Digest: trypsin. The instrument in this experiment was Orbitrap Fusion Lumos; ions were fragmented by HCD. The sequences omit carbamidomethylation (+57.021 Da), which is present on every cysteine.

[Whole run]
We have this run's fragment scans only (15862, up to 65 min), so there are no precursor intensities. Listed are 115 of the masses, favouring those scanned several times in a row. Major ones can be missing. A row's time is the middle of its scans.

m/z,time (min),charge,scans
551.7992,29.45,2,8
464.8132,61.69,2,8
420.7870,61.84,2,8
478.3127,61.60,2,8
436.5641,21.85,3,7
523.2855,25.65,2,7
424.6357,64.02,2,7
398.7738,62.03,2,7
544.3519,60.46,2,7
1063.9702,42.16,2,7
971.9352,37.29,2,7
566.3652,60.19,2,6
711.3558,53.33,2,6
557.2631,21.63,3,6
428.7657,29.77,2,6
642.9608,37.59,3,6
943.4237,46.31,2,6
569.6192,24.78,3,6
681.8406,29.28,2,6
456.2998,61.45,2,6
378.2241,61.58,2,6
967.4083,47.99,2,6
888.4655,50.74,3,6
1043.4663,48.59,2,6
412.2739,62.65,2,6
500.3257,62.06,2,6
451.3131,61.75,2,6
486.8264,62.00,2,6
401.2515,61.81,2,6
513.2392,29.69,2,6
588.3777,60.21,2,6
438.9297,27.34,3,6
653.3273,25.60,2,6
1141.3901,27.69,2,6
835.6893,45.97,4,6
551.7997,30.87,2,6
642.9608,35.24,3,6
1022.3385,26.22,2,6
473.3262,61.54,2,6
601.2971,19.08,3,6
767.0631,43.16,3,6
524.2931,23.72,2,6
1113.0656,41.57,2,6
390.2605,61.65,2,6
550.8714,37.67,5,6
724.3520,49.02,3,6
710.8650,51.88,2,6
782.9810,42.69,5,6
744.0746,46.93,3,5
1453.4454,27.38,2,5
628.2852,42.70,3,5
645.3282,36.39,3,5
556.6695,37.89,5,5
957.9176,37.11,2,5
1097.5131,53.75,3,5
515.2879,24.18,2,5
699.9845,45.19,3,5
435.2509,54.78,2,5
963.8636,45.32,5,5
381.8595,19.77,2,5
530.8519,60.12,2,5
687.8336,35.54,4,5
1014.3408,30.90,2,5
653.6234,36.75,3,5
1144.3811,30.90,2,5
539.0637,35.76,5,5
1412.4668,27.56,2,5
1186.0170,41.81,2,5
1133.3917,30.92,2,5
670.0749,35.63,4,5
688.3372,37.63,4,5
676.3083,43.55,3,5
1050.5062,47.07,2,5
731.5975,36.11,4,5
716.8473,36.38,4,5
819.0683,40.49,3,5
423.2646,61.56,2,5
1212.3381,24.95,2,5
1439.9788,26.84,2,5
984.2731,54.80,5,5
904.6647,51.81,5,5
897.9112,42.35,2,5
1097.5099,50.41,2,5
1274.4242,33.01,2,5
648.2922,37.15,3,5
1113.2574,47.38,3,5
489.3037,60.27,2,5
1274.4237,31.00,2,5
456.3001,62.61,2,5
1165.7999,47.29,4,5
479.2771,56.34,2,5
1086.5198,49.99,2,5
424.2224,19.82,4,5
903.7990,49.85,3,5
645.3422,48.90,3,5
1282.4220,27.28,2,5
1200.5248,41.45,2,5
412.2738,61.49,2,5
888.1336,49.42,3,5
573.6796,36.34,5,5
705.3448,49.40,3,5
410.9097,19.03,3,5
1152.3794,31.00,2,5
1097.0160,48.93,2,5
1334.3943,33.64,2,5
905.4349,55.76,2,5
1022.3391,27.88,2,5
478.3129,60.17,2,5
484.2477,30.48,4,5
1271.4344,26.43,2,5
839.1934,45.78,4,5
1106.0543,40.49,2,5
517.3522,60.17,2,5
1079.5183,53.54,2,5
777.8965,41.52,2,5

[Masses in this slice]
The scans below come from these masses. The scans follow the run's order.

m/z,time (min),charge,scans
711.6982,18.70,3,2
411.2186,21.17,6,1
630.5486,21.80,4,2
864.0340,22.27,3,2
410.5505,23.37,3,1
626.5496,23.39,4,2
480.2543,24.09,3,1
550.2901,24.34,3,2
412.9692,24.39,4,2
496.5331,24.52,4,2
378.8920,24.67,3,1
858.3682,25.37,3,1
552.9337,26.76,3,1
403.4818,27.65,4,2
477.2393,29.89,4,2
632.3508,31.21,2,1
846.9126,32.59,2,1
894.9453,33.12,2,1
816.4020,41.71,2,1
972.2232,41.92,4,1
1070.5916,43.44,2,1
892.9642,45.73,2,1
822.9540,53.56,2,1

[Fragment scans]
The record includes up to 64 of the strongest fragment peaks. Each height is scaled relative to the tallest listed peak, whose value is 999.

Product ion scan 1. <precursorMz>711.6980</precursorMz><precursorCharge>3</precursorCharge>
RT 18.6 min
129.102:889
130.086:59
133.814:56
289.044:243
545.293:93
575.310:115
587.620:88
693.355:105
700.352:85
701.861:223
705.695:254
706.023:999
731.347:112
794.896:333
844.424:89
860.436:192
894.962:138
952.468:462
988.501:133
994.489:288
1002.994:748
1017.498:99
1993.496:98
Leading candidate: KTDTVAN[Deamidated]QGTKQEGVSNQVK
Chance of being right: 95%
Peak labels: y5 at 575.310, y8 at 860.436, y9 at 988.501, y13^2 at 701.861, y15^2 at 794.896, y16^2 at 844.424, y17^2 at 894.962, y18^2 at 952.468, y19^2 at 1002.994, b5 at 545.293, b7 at 731.347, b10 at 1017.498, y1-H2O at 129.102, y1-NH3 at 130.086, y13-NH3^2 at 693.355, y19-NH3^2 at 994.489, prec-H2O^3 at 705.695, prec-NH3^3 at 706.023

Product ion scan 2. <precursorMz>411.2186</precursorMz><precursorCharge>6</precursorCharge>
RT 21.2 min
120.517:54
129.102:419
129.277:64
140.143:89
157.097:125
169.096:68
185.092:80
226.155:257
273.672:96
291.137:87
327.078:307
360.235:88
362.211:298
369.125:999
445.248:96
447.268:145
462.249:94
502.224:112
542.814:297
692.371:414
Leading candidate: SPDGNKSPAPKPSDLRPGDVSGKR
Chance of being right: 90%
Peak labels: y3 at 360.235, y4 at 447.268, y5^2 at 273.672, y10^2 at 542.814, y10^3 at 362.211, y13^2 at 692.371, b2 at 185.092, b6-H2O^2 at 291.137, a2 at 157.097

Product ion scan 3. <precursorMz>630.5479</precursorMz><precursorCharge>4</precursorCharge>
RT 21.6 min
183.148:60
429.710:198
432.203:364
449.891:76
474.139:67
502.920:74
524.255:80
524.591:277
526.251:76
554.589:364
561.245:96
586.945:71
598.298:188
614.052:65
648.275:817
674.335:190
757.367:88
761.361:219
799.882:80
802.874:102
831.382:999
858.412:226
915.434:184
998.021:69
Leading candidate: RPVSEPHRPM[Oxidation]SGPCGPISEPCR
Chance of being right: 90%
Peak labels: y3 at 432.203, y4 at 561.245, y5 at 648.275, y6 at 761.361, y7 at 858.412, y7^2 at 429.710, y8 at 915.434, b12^2 at 674.335, b12^3 at 449.891, b14^2 at 802.874, b15^2 at 831.382, b15^3 at 554.589, b16^3 at 586.945

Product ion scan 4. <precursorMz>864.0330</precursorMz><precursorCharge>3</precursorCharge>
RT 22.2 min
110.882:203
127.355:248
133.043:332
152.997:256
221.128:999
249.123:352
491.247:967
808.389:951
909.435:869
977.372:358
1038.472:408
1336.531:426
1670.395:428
Leading candidate: TFCSQHTDSSGQSQETAM[Oxidation]VTNEK via the M+1 peak
Chance of being right: 90%
Peak labels: y4 at 491.247, y7 at 808.389, y8 at 909.435, y9 at 1038.472, b2 at 249.123, b8 at 977.372, b12 at 1336.531, a2 at 221.128, imm. C(cam) at 133.043

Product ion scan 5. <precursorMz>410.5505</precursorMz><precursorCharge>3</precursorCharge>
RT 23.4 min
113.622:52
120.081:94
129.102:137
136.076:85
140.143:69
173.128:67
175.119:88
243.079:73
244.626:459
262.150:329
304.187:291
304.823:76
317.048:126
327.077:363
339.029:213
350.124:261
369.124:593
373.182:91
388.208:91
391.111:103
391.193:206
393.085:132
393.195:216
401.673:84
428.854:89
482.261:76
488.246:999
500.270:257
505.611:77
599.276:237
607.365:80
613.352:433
Leading candidate: KLEELEPESR
Chance of being right: 99%
Peak labels: y1 at 175.119, y2 at 262.150, y3 at 391.193, y4 at 488.246, y4^2 at 244.626, b4 at 500.270, b5 at 613.352, y3-H2O at 373.182, y5-H2O at 599.276, b4-H2O at 482.261

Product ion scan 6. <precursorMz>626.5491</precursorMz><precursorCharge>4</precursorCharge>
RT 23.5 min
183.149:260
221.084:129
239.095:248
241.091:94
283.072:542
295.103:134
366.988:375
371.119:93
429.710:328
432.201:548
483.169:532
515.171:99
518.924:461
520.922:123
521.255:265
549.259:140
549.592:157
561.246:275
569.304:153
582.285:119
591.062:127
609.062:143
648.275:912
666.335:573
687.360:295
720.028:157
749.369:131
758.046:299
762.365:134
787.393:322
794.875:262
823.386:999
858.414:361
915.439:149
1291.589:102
Against scan 3, the neutral mass is about 16.00 Da lighter. Recurring here: that scan's y3, y4, y5, y7, y7^2 and y8. Shifted by that mass, divided by the ion's charge: that scan's b12^2 to 666.335, b14^2 to 794.875, b15^2 to 823.386, b15^3 to 549.259.
Leading candidate: RPVSEPHRPMSGPCGPISEPCR
Chance of being right: 90%
Peak labels: y3 at 432.201, y4 at 561.246, y5 at 648.275, y7 at 858.414, y7^2 at 429.710, y8 at 915.439, b5 at 569.304, b12^2 at 666.335, b14^2 at 794.875, b15^2 at 823.386, b15^3 at 549.259, b15^3 isotope at 549.592

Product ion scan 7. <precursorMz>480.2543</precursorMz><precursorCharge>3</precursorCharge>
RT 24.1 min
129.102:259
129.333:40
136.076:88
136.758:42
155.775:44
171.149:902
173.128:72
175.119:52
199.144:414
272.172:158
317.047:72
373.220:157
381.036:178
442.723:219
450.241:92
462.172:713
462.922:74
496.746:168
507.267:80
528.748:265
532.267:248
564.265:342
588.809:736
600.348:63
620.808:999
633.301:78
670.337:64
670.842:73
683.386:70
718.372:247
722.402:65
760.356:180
Leading candidate: VVLAGDHM[Oxidation]QVTPR
Chance of being right: 99%
Peak labels: y1 at 175.119, y2 at 272.172, y3 at 373.220, y5 at 600.348, y7^2 at 442.723, y9^2 at 528.748, y10^2 at 564.265, y11^2 at 620.808, y12^2 at 670.337, b2 at 199.144, y6-CH4SO at 683.386, y9-CH4SO^2 at 496.746, y10-CH4SO^2 at 532.267, y11-CH4SO^2 at 588.809, a2 at 171.149, y12^2 isotope at 670.842

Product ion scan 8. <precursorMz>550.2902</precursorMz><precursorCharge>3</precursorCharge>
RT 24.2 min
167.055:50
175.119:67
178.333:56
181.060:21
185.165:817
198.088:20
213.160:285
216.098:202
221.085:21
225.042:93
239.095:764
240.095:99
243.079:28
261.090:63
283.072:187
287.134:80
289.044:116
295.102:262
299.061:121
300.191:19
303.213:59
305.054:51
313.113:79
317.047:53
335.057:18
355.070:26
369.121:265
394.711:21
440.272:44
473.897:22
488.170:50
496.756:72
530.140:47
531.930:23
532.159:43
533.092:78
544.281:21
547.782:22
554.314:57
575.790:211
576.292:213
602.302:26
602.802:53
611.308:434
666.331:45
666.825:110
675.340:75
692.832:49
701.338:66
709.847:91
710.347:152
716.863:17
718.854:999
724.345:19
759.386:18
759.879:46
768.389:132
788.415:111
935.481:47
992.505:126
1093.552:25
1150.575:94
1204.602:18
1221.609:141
Leading candidate: LVSQAGTGFSFNHKR
Chance of being right: 99%
Peak labels: y1 at 175.119, y2 at 303.213, y3 at 440.272, y4 at 554.314, y6 at 788.415, y6^2 at 394.711, y7 at 935.481, y8 at 992.505, y8^2 at 496.756, y9 at 1093.552, y10 at 1150.575, y10^2 at 575.790, y11 at 1221.609, y11^2 at 611.308, y12^2 at 675.340, y13^2 at 718.854, y14^2 at 768.389, b2 at 213.160, b3 at 300.191, y11-H2O^2 at 602.302, y12-H2O^2 at 666.331, y12-NH3^2 at 666.825, y13-H2O^2 at 709.847, y13-NH3^2 at 710.347, y14-H2O^2 at 759.386, y14-NH3^2 at 759.879, a2 at 185.165, prec-H2O^3 at 544.281, internal SQ-H2O at 198.088, internal SQ at 216.098, internal SQA at 287.134, y10^2 isotope at 576.292

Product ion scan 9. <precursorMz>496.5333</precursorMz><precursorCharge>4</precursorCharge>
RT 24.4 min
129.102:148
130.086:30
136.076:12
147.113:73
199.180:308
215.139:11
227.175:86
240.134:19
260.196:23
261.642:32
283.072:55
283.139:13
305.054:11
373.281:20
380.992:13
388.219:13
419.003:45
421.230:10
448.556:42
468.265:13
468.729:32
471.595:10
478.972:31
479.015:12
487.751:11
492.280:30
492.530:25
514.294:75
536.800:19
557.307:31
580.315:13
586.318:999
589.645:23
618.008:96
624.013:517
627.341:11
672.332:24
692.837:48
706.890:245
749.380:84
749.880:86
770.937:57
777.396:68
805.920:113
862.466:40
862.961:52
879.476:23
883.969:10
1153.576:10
Leading candidate: LLSEKPKDRPETSEILK
Chance of being right: 99%
Peak labels: y1 at 147.113, y2 at 260.196, y3 at 373.281, y9^2 at 536.800, y12^2 at 706.890, y12^3 at 471.595, y13^2 at 770.937, y13^3 at 514.294, y14^3 at 557.307, y15^3 at 586.318, y16^3 at 624.013, y16^4 at 468.265, b2 at 227.175, b14^2 at 805.920, b15^2 at 862.466, y1-H2O at 129.102, y1-NH3 at 130.086, a2 at 199.180, prec-NH3^4 at 492.280, prec-NH3^4 isotope at 492.530, b15^2 isotope at 862.961

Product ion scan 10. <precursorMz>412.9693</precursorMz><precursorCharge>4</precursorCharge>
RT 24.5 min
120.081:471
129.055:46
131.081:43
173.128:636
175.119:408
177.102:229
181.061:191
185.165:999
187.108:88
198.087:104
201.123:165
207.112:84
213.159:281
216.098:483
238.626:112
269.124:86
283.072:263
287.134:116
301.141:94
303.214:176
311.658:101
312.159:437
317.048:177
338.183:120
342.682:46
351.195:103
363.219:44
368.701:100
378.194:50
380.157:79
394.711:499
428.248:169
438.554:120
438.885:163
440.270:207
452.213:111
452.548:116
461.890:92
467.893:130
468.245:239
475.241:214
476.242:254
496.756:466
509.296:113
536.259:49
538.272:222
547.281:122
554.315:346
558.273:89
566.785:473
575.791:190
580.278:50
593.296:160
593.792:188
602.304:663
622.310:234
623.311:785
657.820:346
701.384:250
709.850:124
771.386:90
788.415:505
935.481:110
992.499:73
The same neutral mass as scan 8, at another charge and at about the same time. The peaks in common include scan 8's y3, y4, y6, y6^2, y7, y8, y8^2 and y10^2.
Leading candidate: LVSQAGTGFSFNHKR
Chance of being right: 99%
Peak labels: y1 at 175.119, y2 at 303.214, y3 at 440.270, y4 at 554.315, y5 at 701.384, y5^2 at 351.195, y6 at 788.415, y6^2 at 394.711, y7 at 935.481, y7^2 at 468.245, y8 at 992.499, y8^2 at 496.756, y9^2 at 547.281, y10^2 at 575.791, b2 at 213.159, b4 at 428.248, y5-NH3^2 at 342.682, y6-NH3 at 771.386, y9-H2O^2 at 538.272, y10-H2O^2 at 566.785, y11-H2O^2 at 602.304, y13-H2O^2 at 709.850, a2 at 185.165, internal VS at 187.108, internal SQ-H2O at 198.087, internal SQ at 216.098, internal SQA-H2O at 269.124, internal SQA at 287.134, imm. F at 120.081

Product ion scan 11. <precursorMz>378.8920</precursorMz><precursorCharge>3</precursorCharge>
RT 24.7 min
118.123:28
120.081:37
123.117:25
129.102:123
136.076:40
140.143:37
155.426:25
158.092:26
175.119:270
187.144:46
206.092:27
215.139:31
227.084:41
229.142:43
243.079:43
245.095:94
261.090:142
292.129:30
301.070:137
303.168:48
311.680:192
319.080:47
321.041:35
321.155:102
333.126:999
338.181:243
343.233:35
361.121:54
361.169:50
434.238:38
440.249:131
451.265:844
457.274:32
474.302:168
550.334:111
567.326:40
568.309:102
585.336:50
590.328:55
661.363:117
Leading candidate: KTLNQVLYR
Chance of being right: 99%
Peak labels: y1 at 175.119, y2 at 338.181, y3 at 451.265, y4 at 550.334, b3 at 343.233, b4 at 457.274, b4^2 at 229.142, b5 at 585.336, y1-NH3 at 158.092, y2-NH3 at 321.155, y3-NH3 at 434.238, y5-NH3 at 661.363, b4-NH3 at 440.249, b5-H2O at 567.326, b5-NH3 at 568.309, internal TL-CO at 187.144, internal TL at 215.139, imm. Y at 136.076

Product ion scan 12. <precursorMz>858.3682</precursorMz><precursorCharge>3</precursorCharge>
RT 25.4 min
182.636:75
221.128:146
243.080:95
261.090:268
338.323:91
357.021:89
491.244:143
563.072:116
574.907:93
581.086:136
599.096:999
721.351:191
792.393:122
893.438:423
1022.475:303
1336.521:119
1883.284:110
Leading candidate: TFCSQHTDSSGQSQETAMVTNEK
Chance of being right: 90%
Peak labels: y4 at 491.244, y6 at 721.351, y7 at 792.393, y8 at 893.438, y9 at 1022.475, b12 at 1336.521, a2 at 221.128

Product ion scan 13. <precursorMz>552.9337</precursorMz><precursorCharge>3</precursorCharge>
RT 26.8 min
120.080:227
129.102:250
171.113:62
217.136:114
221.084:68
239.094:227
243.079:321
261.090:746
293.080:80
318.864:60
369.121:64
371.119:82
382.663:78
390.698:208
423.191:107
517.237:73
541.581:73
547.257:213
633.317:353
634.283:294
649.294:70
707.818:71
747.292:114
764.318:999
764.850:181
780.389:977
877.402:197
Leading candidate: KGDFSNDIFDNKEK
Chance of being right: 90%
Peak labels: y5 at 633.317, y6 at 780.389, y6^2 at 390.698, y13^2 at 764.850, b6 at 649.294, b7 at 764.318, b7^2 at 382.663, b8 at 877.402, y1-H2O at 129.102, b5-H2O at 517.237, b7-NH3 at 747.292, prec-NH3^3 at 547.257, imm. F at 120.080

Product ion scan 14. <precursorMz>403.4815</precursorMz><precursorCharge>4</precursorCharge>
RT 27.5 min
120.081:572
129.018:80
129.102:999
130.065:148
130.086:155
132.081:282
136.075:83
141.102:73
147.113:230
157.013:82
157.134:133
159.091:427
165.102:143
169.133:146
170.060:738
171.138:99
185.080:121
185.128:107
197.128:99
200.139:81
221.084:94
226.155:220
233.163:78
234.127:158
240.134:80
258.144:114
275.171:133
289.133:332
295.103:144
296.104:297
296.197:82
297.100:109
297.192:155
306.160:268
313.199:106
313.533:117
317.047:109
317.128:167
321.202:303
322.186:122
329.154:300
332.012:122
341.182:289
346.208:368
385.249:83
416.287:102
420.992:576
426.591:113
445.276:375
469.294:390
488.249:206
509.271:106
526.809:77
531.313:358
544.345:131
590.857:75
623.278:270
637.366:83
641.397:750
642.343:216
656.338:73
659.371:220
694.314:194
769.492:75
Leading candidate: WFPKDPAKPVVAQK
Chance of being right: 99%
Peak labels: y1 at 147.113, y2 at 275.171, y3 at 346.208, y4 at 445.276, y5 at 544.345, y6 at 641.397, y6^2 at 321.202, y7 at 769.492, y7^2 at 385.249, y9^2 at 469.294, y9^3 at 313.199, y10^2 at 526.809, y11^2 at 590.857, y12^3 at 426.591, y1-H2O at 129.102, y1-NH3 at 130.086, y2-NH3 at 258.144, b5-NH3^2 at 329.154, a2 at 306.160, internal PVV at 296.197, internal PAK at 297.192, internal PKD at 341.182, internal FPKD at 488.249, internal PKDPA at 509.271, internal PKDPAK at 637.366, imm. F at 120.081, imm. W at 159.091, y9^3 isotope at 313.533

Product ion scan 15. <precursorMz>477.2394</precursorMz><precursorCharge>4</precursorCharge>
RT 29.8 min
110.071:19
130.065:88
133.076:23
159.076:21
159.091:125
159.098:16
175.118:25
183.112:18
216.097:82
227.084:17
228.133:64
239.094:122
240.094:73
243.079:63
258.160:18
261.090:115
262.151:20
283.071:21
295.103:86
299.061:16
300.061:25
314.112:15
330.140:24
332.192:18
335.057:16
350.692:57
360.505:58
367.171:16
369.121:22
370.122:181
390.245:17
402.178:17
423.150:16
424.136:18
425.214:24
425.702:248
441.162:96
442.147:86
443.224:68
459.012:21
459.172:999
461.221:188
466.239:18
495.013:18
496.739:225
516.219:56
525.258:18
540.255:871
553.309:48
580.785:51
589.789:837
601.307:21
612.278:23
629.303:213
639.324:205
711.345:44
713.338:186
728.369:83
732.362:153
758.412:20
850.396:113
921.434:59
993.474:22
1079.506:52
Leading candidate: INSQWVVSAAHCYKSR
Chance of being right: 99%
Peak labels: y1 at 175.118, y2 at 262.151, y3 at 390.245, y4 at 553.309, y5 at 713.338, y6 at 850.396, y6^2 at 425.702, y7 at 921.434, y7^2 at 461.221, y8^2 at 496.739, y9 at 1079.506, y9^2 at 540.255, y9^3 at 360.505, y10^2 at 589.789, y11^2 at 639.324, y12^2 at 732.362, b2 at 228.133, b4 at 443.224, b5 at 629.303, b6 at 728.369, y10-H2O^2 at 580.785, b4-H2O at 425.214, b5-NH3 at 612.278, b6-NH3 at 711.345, a5 at 601.307, internal SA at 159.076, internal SQ at 216.097, internal NSQ at 330.140, internal SAAH at 367.171, internal SQW at 402.178, internal NSQW at 516.219, imm. H at 110.071, imm. W at 159.091

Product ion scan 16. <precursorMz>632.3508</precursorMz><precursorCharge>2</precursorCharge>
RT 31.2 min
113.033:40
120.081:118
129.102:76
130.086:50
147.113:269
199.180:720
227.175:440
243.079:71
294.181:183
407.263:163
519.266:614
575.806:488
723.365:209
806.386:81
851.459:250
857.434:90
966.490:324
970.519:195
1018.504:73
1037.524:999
Leading candidate: LLADKNSDLFK
Chance of being right: 99%
Peak labels: y1 at 147.113, y2 at 294.181, y3 at 407.263, y6 at 723.365, y7 at 851.459, y8 at 966.490, y9 at 1037.524, y9^2 at 519.266, y10^2 at 575.806, b2 at 227.175, b8 at 857.434, b9 at 970.519, y1-H2O at 129.102, y1-NH3 at 130.086, a2 at 199.180, imm. F at 120.081

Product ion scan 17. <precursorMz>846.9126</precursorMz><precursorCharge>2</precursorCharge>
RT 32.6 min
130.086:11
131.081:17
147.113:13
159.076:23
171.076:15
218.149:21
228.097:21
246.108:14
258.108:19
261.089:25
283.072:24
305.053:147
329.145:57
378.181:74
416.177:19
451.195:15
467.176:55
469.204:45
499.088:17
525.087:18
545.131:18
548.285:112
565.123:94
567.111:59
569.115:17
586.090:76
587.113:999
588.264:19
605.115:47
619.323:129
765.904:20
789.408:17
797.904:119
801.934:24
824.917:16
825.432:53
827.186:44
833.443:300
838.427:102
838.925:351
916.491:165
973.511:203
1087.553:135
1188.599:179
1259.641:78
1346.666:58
Leading candidate: SASTSATNGPSLAGLCAK
Chance of being right: 99%
Peak labels: y1 at 147.113, y2 at 218.149, y3 at 378.181, y5 at 548.285, y6 at 619.323, y9 at 916.491, y10 at 973.511, y11 at 1087.553, y12 at 1188.599, y13 at 1259.641, y14 at 1346.666, b2 at 159.076, b3 at 246.108, y1-NH3 at 130.086, b3-H2O at 228.097, b4-H2O at 329.145, b5-H2O at 416.177, b7-H2O at 588.264, a2 at 131.081

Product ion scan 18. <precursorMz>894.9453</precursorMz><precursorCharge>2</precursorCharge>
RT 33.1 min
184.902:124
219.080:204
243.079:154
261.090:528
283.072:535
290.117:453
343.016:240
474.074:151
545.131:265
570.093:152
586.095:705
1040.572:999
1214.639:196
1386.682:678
Leading candidate: AM[Oxidation]ALGDSSPQTTEPVLR
Chance of being right: 90%
Peak labels: y9 at 1040.572, y11 at 1214.639, y13 at 1386.682, b2 at 219.080, b3 at 290.117

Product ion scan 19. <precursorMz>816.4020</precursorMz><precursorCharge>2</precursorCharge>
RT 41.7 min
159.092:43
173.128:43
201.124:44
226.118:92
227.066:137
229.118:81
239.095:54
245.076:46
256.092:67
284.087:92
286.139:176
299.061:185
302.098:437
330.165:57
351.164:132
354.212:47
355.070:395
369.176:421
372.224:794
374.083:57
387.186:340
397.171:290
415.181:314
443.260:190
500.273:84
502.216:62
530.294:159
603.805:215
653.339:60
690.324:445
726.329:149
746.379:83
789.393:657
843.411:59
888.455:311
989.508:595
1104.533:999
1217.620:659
Leading candidate: EDGLLDTVVCSAPQK
Chance of being right: 99%
Peak labels: y3 at 372.224, y4 at 443.260, y5 at 530.294, y6 at 690.324, y7 at 789.393, y8 at 888.455, y9 at 989.508, y10 at 1104.533, y11 at 1217.620, b2 at 245.076, b3 at 302.098, b4 at 415.181, b8 at 843.411, y3-H2O at 354.212, b2-H2O at 227.066, b3-H2O at 284.087, b4-H2O at 397.171, b7-H2O at 726.329, a4 at 387.186, internal TV-CO at 173.128, internal TV at 201.124, internal PQ at 226.118, internal LD at 229.118, internal DGL at 286.139, internal LDT at 330.165

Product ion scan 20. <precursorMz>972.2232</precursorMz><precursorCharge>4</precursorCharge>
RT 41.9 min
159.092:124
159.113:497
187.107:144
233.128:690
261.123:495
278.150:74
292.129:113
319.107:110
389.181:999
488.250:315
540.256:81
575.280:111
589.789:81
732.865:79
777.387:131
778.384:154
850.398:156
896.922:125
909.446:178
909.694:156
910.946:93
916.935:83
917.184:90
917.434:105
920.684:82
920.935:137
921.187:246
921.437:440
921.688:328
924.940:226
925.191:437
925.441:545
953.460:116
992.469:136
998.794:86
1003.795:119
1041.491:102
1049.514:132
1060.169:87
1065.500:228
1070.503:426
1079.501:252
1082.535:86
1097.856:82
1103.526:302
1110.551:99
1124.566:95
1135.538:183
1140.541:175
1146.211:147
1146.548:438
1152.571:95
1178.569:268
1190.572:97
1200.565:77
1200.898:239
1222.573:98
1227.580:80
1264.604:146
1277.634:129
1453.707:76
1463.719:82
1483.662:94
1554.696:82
Against scan 15, this peptide measures about 1979.94 Da heavier. The peaks in common include that scan's y6, y7, y9, y9^2 and y10^2.
Leading candidate: LPYQVSLNSGYHFCGGSLINSQWVVSAAHCYKSR
Chance of being right: 90%
Peak labels: y6 at 850.398, y7 at 921.437, y8 at 992.469, y9 at 1079.501, y9^2 at 540.256, y10 at 1178.569, y10^2 at 589.789, y11 at 1277.634, y12 at 1463.719, y15^2 at 896.922, y16^2 at 953.460, y20^2 at 1110.551, y21^2 at 1190.572, imm. W at 159.092

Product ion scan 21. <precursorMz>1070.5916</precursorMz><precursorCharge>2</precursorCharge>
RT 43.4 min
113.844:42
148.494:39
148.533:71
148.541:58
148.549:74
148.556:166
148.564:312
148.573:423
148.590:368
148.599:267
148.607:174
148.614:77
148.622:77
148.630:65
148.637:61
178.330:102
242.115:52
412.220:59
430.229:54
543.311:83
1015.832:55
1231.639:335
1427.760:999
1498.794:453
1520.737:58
Leading candidate: AVSTALVAPVPAPNSTVYQVR
Chance of being right: 90%
Peak labels: y11 at 1231.639, y13 at 1427.760, y14 at 1498.794, b5 at 430.229, b6 at 543.311, b5-H2O at 412.220

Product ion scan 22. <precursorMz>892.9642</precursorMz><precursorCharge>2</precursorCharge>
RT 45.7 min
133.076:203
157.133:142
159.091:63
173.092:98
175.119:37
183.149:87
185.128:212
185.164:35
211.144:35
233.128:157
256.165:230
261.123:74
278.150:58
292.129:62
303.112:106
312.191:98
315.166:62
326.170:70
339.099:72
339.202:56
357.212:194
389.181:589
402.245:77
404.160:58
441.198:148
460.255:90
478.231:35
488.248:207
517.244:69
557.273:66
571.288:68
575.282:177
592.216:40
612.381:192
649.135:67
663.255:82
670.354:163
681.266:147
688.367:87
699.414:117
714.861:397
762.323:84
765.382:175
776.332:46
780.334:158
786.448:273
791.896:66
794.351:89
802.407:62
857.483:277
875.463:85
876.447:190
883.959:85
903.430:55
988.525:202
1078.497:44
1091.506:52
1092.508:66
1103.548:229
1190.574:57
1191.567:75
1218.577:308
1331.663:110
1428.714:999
Leading candidate: ALATPLDDMASSPIQVR
Chance of being right: 99%
Peak labels: y1 at 175.119, y3 at 402.245, y5 at 612.381, y6 at 699.414, y7 at 786.448, y8 at 857.483, y9 at 988.525, y10 at 1103.548, y11 at 1218.577, y12 at 1331.663, y13 at 1428.714, y13^2 at 714.861, y14^2 at 765.382, b2 at 185.128, b3 at 256.165, b4 at 357.212, y15-H2O^2 at 791.896, b4-H2O at 339.202, a2 at 157.133, prec-H2O^2 at 883.959, internal AT at 173.092, internal PL-CO at 183.149, internal PL at 211.144, internal TPL at 312.191, internal PLD at 326.170, internal PLDD at 441.198

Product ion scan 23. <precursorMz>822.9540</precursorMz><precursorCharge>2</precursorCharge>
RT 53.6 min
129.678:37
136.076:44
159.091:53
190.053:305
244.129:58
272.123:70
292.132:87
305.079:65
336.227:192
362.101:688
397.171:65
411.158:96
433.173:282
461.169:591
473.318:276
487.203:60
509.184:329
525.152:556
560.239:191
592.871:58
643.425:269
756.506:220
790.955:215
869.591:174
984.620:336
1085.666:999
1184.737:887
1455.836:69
Leading candidate: [Acetyl]-M[Oxidation]DGVVTDLIAVGLKR
Chance of being right: 99%
Peak labels: y4 at 473.318, y6 at 643.425, y7 at 756.506, y8 at 869.591, y9 at 984.620, y10 at 1085.666, y11 at 1184.737, y11^2 at 592.871, b1 at 190.053, b2 at 305.079, b3 at 362.101, b4 at 461.169, b5 at 560.239, b4-CH4SO at 397.171, a4 at 433.173, prec-CH4SO^2 at 790.955, internal DGV at 272.123

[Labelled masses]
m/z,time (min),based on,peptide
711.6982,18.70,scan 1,KTDTVAN[Deamidated]QGTKQEGVSNQVK
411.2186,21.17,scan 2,SPDGNKSPAPKPSDLRPGDVSGKR
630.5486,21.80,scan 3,RPVSEPHRPM[Oxidation]SGPCGPISEPCR
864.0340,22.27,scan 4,TFCSQHTDSSGQSQETAM[Oxidation]VTNEK via the M+1 peak
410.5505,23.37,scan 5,KLEELEPESR
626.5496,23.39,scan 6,RPVSEPHRPMSGPCGPISEPCR
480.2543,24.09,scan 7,VVLAGDHM[Oxidation]QVTPR
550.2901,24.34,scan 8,LVSQAGTGFSFNHKR
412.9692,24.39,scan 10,LVSQAGTGFSFNHKR
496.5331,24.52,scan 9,LLSEKPKDRPETSEILK
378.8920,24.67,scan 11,KTLNQVLYR
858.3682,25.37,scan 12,TFCSQHTDSSGQSQETAMVTNEK
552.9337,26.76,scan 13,KGDFSNDIFDNKEK
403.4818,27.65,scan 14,WFPKDPAKPVVAQK
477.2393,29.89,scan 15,INSQWVVSAAHCYKSR
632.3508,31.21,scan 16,LLADKNSDLFK
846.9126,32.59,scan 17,SASTSATNGPSLAGLCAK
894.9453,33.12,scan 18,AM[Oxidation]ALGDSSPQTTEPVLR
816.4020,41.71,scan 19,EDGLLDTVVCSAPQK
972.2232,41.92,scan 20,LPYQVSLNSGYHFCGGSLINSQWVVSAAHCYKSR
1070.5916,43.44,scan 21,AVSTALVAPVPAPNSTVYQVR
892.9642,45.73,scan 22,ALATPLDDMASSPIQVR
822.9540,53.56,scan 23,[Acetyl]-M[Oxidation]DGVVTDLIAVGLKR